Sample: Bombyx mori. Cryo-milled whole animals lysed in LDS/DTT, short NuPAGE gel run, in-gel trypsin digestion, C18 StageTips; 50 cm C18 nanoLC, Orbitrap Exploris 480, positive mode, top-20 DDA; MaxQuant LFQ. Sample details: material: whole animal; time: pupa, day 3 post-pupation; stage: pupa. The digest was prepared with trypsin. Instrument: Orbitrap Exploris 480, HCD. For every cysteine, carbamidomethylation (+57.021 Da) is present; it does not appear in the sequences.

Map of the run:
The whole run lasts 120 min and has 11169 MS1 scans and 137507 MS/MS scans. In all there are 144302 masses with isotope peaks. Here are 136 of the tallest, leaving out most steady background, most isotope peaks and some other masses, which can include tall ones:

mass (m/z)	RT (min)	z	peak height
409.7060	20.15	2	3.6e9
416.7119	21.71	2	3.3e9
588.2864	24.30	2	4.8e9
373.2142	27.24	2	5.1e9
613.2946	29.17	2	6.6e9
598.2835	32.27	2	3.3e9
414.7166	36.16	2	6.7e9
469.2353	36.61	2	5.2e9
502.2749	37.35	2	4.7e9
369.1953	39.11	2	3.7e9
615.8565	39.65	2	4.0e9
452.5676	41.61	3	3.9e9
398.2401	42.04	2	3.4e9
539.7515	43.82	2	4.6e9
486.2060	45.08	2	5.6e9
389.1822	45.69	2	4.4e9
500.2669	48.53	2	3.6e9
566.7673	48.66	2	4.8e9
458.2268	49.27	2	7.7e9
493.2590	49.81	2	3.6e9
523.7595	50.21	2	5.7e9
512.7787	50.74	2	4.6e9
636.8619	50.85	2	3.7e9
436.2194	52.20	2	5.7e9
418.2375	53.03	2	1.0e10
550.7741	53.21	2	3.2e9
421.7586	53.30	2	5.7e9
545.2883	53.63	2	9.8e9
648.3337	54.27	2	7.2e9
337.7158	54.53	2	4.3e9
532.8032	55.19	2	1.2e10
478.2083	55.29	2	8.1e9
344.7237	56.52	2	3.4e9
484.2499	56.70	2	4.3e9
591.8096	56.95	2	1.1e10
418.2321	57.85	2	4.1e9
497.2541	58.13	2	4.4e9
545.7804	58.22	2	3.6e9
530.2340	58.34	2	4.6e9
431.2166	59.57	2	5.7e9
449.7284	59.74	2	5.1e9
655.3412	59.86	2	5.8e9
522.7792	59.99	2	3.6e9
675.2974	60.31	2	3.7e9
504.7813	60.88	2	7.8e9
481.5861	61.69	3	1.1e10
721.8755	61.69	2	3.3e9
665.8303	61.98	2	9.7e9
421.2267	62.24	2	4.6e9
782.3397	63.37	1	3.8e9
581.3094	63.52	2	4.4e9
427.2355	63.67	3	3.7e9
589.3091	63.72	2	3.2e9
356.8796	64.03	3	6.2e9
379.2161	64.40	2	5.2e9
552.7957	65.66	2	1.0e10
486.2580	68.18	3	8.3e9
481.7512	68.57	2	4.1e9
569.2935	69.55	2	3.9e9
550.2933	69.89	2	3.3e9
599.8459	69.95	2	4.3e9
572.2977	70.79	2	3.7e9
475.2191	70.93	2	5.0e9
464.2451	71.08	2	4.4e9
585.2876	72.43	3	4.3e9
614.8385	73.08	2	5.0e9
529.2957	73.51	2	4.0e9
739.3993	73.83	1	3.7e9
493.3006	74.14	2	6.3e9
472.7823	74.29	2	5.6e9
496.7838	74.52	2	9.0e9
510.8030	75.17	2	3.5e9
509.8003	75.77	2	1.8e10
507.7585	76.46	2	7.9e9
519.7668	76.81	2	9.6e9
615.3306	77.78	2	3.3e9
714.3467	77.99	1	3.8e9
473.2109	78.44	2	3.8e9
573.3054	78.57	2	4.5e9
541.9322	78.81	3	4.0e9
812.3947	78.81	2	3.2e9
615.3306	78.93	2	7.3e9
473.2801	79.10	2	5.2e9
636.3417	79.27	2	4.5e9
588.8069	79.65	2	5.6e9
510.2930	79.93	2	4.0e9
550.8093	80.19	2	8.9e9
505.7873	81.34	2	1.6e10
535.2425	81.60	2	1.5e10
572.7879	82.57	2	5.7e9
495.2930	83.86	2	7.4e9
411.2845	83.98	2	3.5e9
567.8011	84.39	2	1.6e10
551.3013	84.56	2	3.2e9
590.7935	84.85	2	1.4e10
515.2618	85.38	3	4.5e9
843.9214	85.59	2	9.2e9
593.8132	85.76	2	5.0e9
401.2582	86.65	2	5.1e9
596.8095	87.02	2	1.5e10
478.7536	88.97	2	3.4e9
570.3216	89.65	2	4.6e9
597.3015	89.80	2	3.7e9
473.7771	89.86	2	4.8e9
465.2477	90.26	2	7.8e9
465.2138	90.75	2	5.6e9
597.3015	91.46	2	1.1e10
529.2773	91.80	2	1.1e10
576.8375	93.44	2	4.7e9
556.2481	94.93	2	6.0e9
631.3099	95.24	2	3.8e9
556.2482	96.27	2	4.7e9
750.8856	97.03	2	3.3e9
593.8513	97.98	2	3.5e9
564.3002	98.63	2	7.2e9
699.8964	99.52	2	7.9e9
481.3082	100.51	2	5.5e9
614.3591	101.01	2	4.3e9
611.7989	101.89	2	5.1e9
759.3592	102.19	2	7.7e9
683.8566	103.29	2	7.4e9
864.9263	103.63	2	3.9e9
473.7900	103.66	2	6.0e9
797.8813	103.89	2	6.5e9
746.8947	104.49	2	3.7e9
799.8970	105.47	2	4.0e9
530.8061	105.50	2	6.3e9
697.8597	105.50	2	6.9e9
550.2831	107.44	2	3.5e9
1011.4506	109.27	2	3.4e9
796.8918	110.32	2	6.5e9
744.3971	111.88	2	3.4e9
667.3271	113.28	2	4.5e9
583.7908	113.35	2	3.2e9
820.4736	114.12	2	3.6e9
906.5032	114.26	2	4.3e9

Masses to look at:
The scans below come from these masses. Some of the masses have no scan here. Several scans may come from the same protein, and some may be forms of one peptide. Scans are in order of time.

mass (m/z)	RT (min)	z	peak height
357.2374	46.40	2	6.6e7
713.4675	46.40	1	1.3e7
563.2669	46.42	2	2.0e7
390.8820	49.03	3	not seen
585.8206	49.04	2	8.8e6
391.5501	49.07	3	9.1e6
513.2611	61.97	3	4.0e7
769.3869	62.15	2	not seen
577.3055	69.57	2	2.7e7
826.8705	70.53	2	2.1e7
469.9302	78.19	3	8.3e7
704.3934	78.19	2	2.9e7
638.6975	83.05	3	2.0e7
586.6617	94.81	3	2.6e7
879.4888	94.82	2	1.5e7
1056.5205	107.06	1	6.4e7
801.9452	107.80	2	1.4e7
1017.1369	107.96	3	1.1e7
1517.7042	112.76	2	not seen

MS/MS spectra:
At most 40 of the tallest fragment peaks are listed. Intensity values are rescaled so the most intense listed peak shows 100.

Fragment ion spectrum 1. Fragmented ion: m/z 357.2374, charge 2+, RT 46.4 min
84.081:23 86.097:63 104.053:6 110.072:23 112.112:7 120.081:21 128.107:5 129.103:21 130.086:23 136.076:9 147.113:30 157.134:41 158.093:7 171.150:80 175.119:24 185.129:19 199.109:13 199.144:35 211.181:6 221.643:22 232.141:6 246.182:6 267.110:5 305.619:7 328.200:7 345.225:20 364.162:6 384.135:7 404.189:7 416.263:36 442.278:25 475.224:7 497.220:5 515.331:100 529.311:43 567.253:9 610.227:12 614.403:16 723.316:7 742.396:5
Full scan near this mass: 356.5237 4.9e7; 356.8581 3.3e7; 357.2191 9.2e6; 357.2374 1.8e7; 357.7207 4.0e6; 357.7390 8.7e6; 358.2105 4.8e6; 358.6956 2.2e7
Candidate: VVVAGIR
Certainty: 90%
Next best: nothing close
Fragment annotation: y(5) = 515.331, a(2) = 171.150, imm(L/I) = 86.097, y(4) = 416.263, b(2) = 199.144, y(1) = 175.119, y(3) = 345.225, y(6) = 614.403, y(3)-NH3 = 328.200, y(1)-NH3 = 158.093

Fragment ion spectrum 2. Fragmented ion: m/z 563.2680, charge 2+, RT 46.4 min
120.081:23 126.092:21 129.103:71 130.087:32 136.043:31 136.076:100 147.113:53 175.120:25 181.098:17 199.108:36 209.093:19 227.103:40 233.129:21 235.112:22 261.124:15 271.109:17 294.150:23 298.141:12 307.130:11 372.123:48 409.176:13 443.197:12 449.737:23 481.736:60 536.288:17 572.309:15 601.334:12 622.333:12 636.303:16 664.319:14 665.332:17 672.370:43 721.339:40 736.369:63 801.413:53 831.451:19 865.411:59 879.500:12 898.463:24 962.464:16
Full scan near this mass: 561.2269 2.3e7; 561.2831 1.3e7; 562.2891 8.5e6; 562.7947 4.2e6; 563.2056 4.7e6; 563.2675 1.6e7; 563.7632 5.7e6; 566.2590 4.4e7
Candidate: YPEAELM[Oxidation]TR
Certainty: 99%
Next best: nothing close
Fragment annotation: imm(Y) = 136.076, y(6) = 736.369, y(8)++ = 481.736, y(7) = 865.411, y(7)-CH4SO = 801.413, y(6)-CH4SO = 672.370, y(1) = 175.120, y(8)-CH4SO = 898.463, y(8)-CH4SO++ = 449.737, a(2) = 233.129, y(5) = 665.332, y(4) = 536.288, y(8) = 962.464, b(2) = 261.124, y(5)-CH4SO = 601.334, int PEA = 298.141, b(4)-H2O = 443.197

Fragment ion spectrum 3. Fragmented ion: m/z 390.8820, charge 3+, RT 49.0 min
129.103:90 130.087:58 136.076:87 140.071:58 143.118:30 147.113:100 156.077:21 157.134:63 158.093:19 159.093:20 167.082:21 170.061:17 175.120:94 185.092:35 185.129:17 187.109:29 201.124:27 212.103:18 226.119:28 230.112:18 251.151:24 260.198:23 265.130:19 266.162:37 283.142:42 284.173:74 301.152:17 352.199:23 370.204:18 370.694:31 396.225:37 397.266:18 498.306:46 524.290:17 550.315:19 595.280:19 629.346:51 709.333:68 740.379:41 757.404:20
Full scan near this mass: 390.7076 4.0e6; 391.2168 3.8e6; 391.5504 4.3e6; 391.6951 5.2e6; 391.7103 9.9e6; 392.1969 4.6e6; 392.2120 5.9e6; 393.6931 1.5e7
Candidate: QTALQMTLHK
Certainty: 99%
Next best: nothing close
Fragment annotation: y(1) = 147.113, y(1)-H2O = 129.103, y(2) = 284.173, y(1)-NH3 = 130.087, y(5) = 629.346, y(4) = 498.306, b(3)-H2O = 283.142, y(6)-NH3 = 740.379, y(2)-H2O = 266.162, b(4)-H2O = 396.225, y(6)-NH3++ = 370.694, int TLH = 352.199, y(6) = 757.404, b(2)-H2O = 212.103, b(2) = 230.112, y(6)-H2O++ = 370.204, b(3) = 301.152, b(5)-H2O = 524.290

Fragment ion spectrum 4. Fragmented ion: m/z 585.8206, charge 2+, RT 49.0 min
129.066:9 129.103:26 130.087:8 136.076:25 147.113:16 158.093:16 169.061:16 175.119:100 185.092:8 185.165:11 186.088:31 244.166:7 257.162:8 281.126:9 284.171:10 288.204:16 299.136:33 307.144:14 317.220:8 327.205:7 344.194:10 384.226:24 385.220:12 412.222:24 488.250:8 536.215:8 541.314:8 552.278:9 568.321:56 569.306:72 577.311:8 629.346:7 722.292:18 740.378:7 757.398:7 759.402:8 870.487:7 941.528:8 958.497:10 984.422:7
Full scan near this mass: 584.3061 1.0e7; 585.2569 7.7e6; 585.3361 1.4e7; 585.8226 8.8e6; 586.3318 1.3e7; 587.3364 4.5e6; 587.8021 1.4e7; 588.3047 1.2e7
The same neutral mass as scan 3, at another charge and at about the same time. The peaks in common include scan 3's y(1), y(2), y(5) and y(6).
Candidate: QTALQMTLHK
Certainty: 90%
Next best: nothing close
Fragment annotation: y(1)-H2O = 129.103, y(1) = 147.113, y(2) = 284.171, y(1)-NH3 = 130.087, y(8) = 941.528, p-NH3++ = 577.311, y(5) = 629.346, y(6)-NH3 = 740.378, y(6) = 757.398, y(7) = 870.487

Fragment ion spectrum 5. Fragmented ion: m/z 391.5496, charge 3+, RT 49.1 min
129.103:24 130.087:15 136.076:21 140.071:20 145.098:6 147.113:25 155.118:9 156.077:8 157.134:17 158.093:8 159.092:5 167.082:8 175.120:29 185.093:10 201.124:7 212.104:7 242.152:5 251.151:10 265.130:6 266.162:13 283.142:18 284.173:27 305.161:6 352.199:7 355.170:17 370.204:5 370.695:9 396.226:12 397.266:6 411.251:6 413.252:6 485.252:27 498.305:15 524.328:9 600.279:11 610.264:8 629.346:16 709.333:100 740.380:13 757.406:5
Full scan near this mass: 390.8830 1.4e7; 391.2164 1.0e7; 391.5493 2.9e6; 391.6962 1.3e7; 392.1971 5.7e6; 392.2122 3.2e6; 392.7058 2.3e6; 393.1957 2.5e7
Candidate: QTALQMTLHK as its M+2 isotope
Certainty: 99%
Next best: nothing close
Fragment annotation: y(2) = 284.173, y(1) = 147.113, y(1)-H2O = 129.103, b(3)-H2O = 283.142, y(5) = 629.346, y(1)-NH3 = 130.087, y(4) = 498.305, y(2)-H2O = 266.162, y(6)-NH3 = 740.380, b(4)-H2O = 396.226, y(6)-NH3++ = 370.695, b(2)-H2O = 212.104, int TLH = 352.199, y(6) = 757.406, y(6)-H2O++ = 370.204

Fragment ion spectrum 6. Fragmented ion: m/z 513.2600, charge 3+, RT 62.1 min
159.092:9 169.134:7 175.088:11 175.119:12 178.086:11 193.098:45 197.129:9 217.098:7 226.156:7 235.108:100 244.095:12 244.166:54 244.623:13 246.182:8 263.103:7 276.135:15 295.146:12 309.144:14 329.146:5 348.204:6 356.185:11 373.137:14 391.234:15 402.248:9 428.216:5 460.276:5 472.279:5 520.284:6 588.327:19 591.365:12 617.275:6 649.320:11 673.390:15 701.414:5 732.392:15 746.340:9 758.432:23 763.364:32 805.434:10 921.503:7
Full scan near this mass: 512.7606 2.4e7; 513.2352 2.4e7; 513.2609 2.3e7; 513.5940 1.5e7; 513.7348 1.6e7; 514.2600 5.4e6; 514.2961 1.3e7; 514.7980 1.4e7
Candidate: HVHNEYGLWNLR
Certainty: 99%
Next best: nothing close
Fragment annotation: y(6) = 758.432, y(4) = 588.327, b(5)++ = 309.144, b(4)++ = 244.623, y(1) = 175.119, b(3)-H2O = 356.185, imm(W) = 159.092, y(3) = 402.248, y(7) = 921.503, b(5) = 617.275, y(5) = 701.414

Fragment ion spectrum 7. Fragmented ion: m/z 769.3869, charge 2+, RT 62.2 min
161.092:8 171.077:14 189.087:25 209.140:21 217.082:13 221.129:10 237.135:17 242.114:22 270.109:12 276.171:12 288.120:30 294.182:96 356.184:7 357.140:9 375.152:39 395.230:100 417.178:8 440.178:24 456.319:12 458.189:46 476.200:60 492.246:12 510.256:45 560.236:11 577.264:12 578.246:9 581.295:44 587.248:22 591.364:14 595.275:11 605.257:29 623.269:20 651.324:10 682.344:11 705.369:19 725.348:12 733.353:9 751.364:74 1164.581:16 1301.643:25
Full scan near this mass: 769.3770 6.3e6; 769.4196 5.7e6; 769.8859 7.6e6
Candidate: HVHNEYGLWNLR
Certainty: 90%
Next best: nothing close
Fragment annotation: y(10) = 1301.643, a(2) = 209.140, b(2) = 237.135, y(9) = 1164.581, y(10)++ = 651.324, b(3)-H2O = 356.184

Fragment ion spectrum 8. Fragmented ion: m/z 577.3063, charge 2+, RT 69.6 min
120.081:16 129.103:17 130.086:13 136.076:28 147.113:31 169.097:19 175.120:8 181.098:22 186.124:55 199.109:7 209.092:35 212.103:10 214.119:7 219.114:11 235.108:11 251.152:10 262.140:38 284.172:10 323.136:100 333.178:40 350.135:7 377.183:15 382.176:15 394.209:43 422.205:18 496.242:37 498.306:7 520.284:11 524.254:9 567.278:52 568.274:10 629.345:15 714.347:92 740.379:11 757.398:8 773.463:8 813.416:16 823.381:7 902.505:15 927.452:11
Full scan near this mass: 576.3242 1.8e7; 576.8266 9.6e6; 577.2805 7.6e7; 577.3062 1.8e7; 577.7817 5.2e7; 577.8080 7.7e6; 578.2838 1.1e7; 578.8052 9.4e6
Relative to scan 3, this peptide measures about 17.03 Da lighter. The peaks in common include scan 3's y(1), y(2), y(4), y(5) and y(6).
Candidate: [Gln->pyro-Glu]-QTALQMTLHK
Certainty: 90%
Next best: nothing close
Fragment annotation: y(1) = 147.113, y(1)-H2O = 129.103, y(5) = 629.345, y(1)-NH3 = 130.086, y(6)-NH3 = 740.379, y(2) = 284.172, y(6) = 757.398, y(4) = 498.306
Likely interfering peptide: EPNVFAYADK, charge 2, m/z 577.28; its peaks: y(2) = 262.140, y(3) = 333.178, y(4) = 496.242, y(5) = 567.278, y(6) = 714.347, y(7) = 813.416, y(8) = 927.452

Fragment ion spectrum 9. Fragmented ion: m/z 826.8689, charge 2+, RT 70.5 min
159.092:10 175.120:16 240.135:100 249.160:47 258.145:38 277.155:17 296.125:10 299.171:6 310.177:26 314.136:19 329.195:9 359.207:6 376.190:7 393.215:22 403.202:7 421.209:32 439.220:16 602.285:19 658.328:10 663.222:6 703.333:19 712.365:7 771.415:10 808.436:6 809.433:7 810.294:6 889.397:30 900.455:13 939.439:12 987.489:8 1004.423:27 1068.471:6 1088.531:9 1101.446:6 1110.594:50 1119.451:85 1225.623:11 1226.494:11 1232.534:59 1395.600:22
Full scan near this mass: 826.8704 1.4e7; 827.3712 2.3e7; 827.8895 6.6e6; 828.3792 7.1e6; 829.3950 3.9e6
Candidate: GSLYIDDGETYEYK
Certainty: 99%
Next best: nothing close
Fragment annotation: b(3)-H2O = 240.135, y(9) = 1119.451, y(10) = 1232.534, int LY-CO = 249.160, b(3) = 258.145, b(4) = 421.209, y(7) = 889.397, y(8) = 1004.423, y(2) = 310.177, y(11) = 1395.600, a(4) = 393.215, y(5) = 703.333, y(4) = 602.285, int LY = 277.155, y(3) = 439.220, b(4)-H2O = 403.202, y(9)-H2O = 1101.446

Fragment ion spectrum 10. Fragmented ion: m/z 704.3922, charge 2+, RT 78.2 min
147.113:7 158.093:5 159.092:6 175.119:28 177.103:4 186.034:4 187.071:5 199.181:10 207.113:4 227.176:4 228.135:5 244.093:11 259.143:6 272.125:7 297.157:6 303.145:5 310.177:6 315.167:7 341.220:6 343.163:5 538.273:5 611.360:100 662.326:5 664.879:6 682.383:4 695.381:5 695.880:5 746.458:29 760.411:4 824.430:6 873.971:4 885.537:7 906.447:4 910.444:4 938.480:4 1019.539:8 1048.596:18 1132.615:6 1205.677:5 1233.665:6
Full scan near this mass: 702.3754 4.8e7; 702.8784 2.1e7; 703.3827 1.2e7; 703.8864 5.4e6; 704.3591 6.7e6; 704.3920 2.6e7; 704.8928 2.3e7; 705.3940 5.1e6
Candidate: ADGVYRPFLLTR
Certainty: 99%
Next best: nothing close
Fragment annotation: y(10)++ = 611.360, y(6) = 746.458, y(1) = 175.119, y(8)-NH3 = 1048.596, b(3) = 244.093, int LL-CO = 199.181, b(9) = 1019.539, int DGV = 272.125, y(7)-NH3 = 885.537, a(4) = 315.167, b(10) = 1132.615, y(2)-NH3 = 259.143, b(11) = 1233.665, b(2) = 187.071, b(6) = 662.326, p-NH3++ = 695.880, a(11) = 1205.677, y(1)-NH3 = 158.093, b(4) = 343.163, p-H2O++ = 695.381, int LL = 227.176, b(8) = 906.447

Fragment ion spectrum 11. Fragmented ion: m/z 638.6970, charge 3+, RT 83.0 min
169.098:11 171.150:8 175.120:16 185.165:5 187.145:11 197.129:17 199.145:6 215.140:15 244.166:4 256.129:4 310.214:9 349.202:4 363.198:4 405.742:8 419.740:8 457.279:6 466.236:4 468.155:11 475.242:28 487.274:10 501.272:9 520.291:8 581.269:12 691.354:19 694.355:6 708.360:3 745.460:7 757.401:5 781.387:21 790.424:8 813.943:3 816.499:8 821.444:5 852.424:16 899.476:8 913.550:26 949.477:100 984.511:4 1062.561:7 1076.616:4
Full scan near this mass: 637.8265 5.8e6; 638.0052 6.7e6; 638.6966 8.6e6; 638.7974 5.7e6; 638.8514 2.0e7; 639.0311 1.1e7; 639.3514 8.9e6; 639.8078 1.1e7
Candidate: RREPWLYPAATTALIR
Certainty: 99%
Next best: nothing close
Fragment annotation: y(9) = 913.550, y(1) = 175.120, b(7)++ = 501.272, y(8) = 816.499, b(6)++ = 419.740, y(7) = 745.460, y(9)++ = 457.279, b(6)-NH3 = 821.444, b(13)++ = 757.401, y(10) = 1076.616, b(7)-NH3 = 984.511, b(5)++ = 363.198, b(5)-NH3 = 708.360, b(14)++ = 813.943
Likely interfering peptide: LTIPASLGYGER, charge 2, m/z 638.85; its peaks: b(2) = 215.140, y(5) = 581.269, y(6) = 694.355, y(7) = 781.387, y(8) = 852.424, y(9) = 949.477, y(10) = 1062.561

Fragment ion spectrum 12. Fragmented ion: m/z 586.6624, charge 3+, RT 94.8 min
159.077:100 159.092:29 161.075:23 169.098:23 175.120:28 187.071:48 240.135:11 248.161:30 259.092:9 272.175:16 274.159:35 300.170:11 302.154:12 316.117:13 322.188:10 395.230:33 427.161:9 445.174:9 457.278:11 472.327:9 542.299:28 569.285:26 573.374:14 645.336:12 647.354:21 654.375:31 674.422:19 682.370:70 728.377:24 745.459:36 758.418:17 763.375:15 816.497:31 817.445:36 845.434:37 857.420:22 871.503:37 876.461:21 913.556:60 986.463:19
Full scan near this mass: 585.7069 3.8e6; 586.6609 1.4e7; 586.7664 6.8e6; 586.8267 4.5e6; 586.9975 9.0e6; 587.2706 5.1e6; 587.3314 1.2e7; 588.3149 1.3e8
Compared with scan 11, this peptide measures about 156.10 Da lighter. The peaks in common include scan 11's y(1), y(7), y(8), y(9) and y(9)++.
Candidate: REPWLYPAATTALIR
Certainty: 99%
Next best: nothing close
Fragment annotation: b(5) = 682.370, y(9) = 913.556, b(6) = 845.434, y(7) = 745.459, a(5) = 654.375, y(8) = 816.497, imm(W) = 159.092, y(1) = 175.120, b(4) = 569.285, y(6) = 674.422, y(5) = 573.374, int PAA = 240.135, y(9)++ = 457.278, y(4) = 472.327
Likely interfering peptide: DAEEWFFTK, charge 2, m/z 586.77; its peaks: b(2) = 187.071, y(2) = 248.161, b(3) = 316.117, y(3) = 395.230, y(4) = 542.299, y(5) = 728.377, y(6) = 857.420, y(7) = 986.463

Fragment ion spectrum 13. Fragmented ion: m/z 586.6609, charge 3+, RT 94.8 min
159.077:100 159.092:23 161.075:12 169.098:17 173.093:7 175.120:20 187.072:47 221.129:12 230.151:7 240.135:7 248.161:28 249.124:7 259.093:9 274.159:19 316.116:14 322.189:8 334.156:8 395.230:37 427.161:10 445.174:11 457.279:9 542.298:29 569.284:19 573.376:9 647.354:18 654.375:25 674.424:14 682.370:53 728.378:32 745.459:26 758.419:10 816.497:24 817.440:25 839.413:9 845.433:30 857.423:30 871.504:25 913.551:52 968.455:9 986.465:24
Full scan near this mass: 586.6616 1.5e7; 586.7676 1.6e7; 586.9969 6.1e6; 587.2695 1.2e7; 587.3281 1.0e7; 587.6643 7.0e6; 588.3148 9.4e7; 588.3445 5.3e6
The same precursor as scan 12 and at about the same time. Recurring here: that scan's b(6), y(1), y(5), y(6), y(7), y(8), y(9) and y(9)++.
Candidate: REPWLYPAATTALIR
Certainty: 99%
Next best: nothing close
Fragment annotation: b(5) = 682.370, y(9) = 913.551, b(6) = 845.433, y(7) = 745.459, a(6) = 817.440, a(5) = 654.375, y(8) = 816.497, imm(W) = 159.092, y(1) = 175.120, b(4) = 569.284, y(6) = 674.424, y(5) = 573.376, y(9)++ = 457.279, int PAA = 240.135
Likely interfering peptide: DAEEWFFTK, charge 2, m/z 586.77; its peaks: b(2) = 187.072, y(2) = 248.161, b(3) = 316.116, y(3) = 395.230, y(4) = 542.298, y(5) = 728.378, y(6) = 857.423, y(7) = 986.465

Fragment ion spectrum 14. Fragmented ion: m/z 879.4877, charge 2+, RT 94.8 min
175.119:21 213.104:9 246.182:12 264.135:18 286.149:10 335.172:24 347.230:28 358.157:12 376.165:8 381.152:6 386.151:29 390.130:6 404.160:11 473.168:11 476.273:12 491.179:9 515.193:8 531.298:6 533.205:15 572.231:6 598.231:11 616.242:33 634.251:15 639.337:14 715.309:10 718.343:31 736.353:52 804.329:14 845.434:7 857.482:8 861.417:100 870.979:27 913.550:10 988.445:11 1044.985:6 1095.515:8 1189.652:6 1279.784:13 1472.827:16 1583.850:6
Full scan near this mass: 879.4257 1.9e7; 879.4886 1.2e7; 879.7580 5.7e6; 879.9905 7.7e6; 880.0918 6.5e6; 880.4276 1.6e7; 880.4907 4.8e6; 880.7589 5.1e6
The same neutral mass as scan 13, in a different charge state and at about the same time. Recurring here: that scan's b(6), y(1) and y(9).
Candidate: REPWLYPAATTALIR
Certainty: 60%
Next best: other - 40%
Fragment annotation: p-NH3++ = 870.979, y(1) = 175.119, y(13) = 1472.827, y(9) = 913.550, b(2) = 286.149, b(6) = 845.434, b(14) = 1583.850

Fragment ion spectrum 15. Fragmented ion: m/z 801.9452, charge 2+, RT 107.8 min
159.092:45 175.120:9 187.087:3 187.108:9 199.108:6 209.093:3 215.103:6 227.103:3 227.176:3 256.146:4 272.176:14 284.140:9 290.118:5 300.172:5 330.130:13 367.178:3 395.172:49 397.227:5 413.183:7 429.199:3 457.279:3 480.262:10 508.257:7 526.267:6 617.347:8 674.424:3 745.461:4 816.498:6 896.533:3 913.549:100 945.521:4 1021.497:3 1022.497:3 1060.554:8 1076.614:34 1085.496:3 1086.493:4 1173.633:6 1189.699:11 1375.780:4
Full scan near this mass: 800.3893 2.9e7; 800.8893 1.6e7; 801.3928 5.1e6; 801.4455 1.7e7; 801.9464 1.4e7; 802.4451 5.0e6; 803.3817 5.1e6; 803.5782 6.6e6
Candidate: EPWLYPAATTALIR as its M+1 isotope
Certainty: 99%
Next best: nothing close
Fragment annotation: y(9) = 913.549, b(3)-H2O = 395.172, imm(W) = 159.092, y(10) = 1076.614, int WL-CO = 272.176, y(11) = 1189.699, y(1) = 175.120, int PW = 284.140, b(4)-H2O = 508.257, b(3) = 413.183, b(4) = 526.267, a(2) = 199.108, y(8) = 816.498, int WL = 300.172, int PWL = 397.227, y(7) = 745.461, y(12) = 1375.780, int PW-CO = 256.146, y(9)++ = 457.279, y(6) = 674.424, b(2)-H2O = 209.093, b(2) = 227.103, int LI = 227.176

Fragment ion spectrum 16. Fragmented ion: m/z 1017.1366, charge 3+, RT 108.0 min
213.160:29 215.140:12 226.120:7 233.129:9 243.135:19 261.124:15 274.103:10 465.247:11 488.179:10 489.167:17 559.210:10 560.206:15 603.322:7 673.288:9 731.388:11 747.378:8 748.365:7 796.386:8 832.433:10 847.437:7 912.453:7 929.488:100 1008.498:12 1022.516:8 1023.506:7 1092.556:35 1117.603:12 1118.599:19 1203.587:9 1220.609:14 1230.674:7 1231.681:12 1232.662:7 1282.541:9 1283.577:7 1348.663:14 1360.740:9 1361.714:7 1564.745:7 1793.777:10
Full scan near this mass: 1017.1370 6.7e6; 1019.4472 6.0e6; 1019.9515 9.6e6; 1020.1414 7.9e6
Candidate: IEFGPDEM[Oxidation]TYTLASEGAQYPTGAWLER as its M+1 isotope
Certainty: 85%
Next best: other - 15%
Fragment annotation: y(8) = 929.488, y(9) = 1092.556, b(2) = 243.135, int PDEM[Oxidation] = 489.167, int YP = 261.124, y(12) = 1348.663, y(10) = 1220.609, a(2) = 215.140, y(6) = 731.388, y(8)++ = 465.247, y(7) = 832.433, int SEG = 274.103, int YP-CO = 233.129, y(10)-NH3 = 1203.587, b(11)-H2O = 1282.541, y(4) = 603.322, y(8)-NH3 = 912.453, y(14) = 1564.745

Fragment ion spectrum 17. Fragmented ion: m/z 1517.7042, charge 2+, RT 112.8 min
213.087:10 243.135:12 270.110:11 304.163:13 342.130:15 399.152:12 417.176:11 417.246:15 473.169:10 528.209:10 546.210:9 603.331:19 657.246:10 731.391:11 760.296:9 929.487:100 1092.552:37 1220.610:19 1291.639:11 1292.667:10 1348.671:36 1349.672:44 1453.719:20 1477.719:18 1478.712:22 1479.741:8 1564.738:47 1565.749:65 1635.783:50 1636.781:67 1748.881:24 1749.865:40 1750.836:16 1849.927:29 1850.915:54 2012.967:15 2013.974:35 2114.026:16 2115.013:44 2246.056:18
Candidate: IEFGPDEMTYTLASEGAQYPTGAWLER as its M+2 isotope
Certainty: 99%
Next best: nothing close
Fragment annotation: y(8) = 929.487, y(15) 13C = 1636.781, y(14) 13C = 1565.749, y(17) 13C = 1850.915, y(15) = 1635.783, y(14) = 1564.738, y(19) 13C = 2115.013, y(12) 13C = 1349.672, y(9) = 1092.552, y(12) = 1348.671, y(18) 13C = 2013.974, y(17) = 1849.927, y(16) = 1748.881, y(13) 13C = 1478.712, y(4) = 603.331, y(10) = 1220.610, y(13) = 1477.719, y(19) = 2114.026, int PDE = 342.130, y(3) = 417.246, y(18) = 2012.967, y(2) = 304.163, b(2) = 243.135, int GPDE = 399.152, int FGPD = 417.176, y(6) = 731.391, int GPD = 270.110, y(11) = 1291.639, int PD = 213.087, int PDEM = 473.169

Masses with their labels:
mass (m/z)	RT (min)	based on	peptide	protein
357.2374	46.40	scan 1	VVVAGIR	Glucosidase II subunit alpha (L8B8U1)
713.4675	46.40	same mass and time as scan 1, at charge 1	VVVAGIR	Glucosidase II subunit alpha (L8B8U1)
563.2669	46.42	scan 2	YPEAELM[Oxidation]TR	Glucosidase II subunit alpha (L8B8U1)
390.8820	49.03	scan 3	QTALQMTLHK	Glucosidase II subunit alpha (L8B8U1)
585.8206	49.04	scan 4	QTALQMTLHK	Glucosidase II subunit alpha (L8B8U1)
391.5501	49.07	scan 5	QTALQMTLHK as its M+2 isotope	Glucosidase II subunit alpha (L8B8U1)
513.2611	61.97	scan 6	HVHNEYGLWNLR	Glucosidase II subunit alpha (L8B8U1)
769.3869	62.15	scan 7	HVHNEYGLWNLR	Glucosidase II subunit alpha (L8B8U1)
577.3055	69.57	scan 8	[Gln->pyro-Glu]-QTALQMTLHK	Glucosidase II subunit alpha (L8B8U1)
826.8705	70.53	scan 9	GSLYIDDGETYEYK	Glucosidase II subunit alpha (L8B8U1)
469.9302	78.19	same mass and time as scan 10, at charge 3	ADGVYRPFLLTR	Glucosidase II subunit alpha (L8B8U1)
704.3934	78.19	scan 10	ADGVYRPFLLTR	Glucosidase II subunit alpha (L8B8U1)
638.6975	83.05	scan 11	RREPWLYPAATTALIR	Glucosidase II subunit alpha (L8B8U1)
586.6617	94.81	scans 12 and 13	REPWLYPAATTALIR	Glucosidase II subunit alpha (L8B8U1)
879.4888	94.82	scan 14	REPWLYPAATTALIR (uncertain)	Glucosidase II subunit alpha (L8B8U1), if the peptide is right
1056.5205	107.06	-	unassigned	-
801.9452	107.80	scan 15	EPWLYPAATTALIR as its M+1 isotope	Glucosidase II subunit alpha (L8B8U1)
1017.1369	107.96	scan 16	IEFGPDEM[Oxidation]TYTLASEGAQYPTGAWLER as its M+1 isotope	Glucosidase II subunit alpha (L8B8U1)
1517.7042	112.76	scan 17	IEFGPDEMTYTLASEGAQYPTGAWLER as its M+2 isotope	Glucosidase II subunit alpha (L8B8U1)

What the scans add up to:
- Scans 1, 2, 3, 4, 5, 6, 7, 8, 9, 10, 11, 12, 13, 15, 16 and 17: 10 peptides of Glucosidase II subunit alpha (101739156, L8B8U1). These scans cover residues 553-564, 574-585, 637-645, 666-681, 823-836, 845-878 and 892-901 of its 925 residues. Scan 14 may belong here too.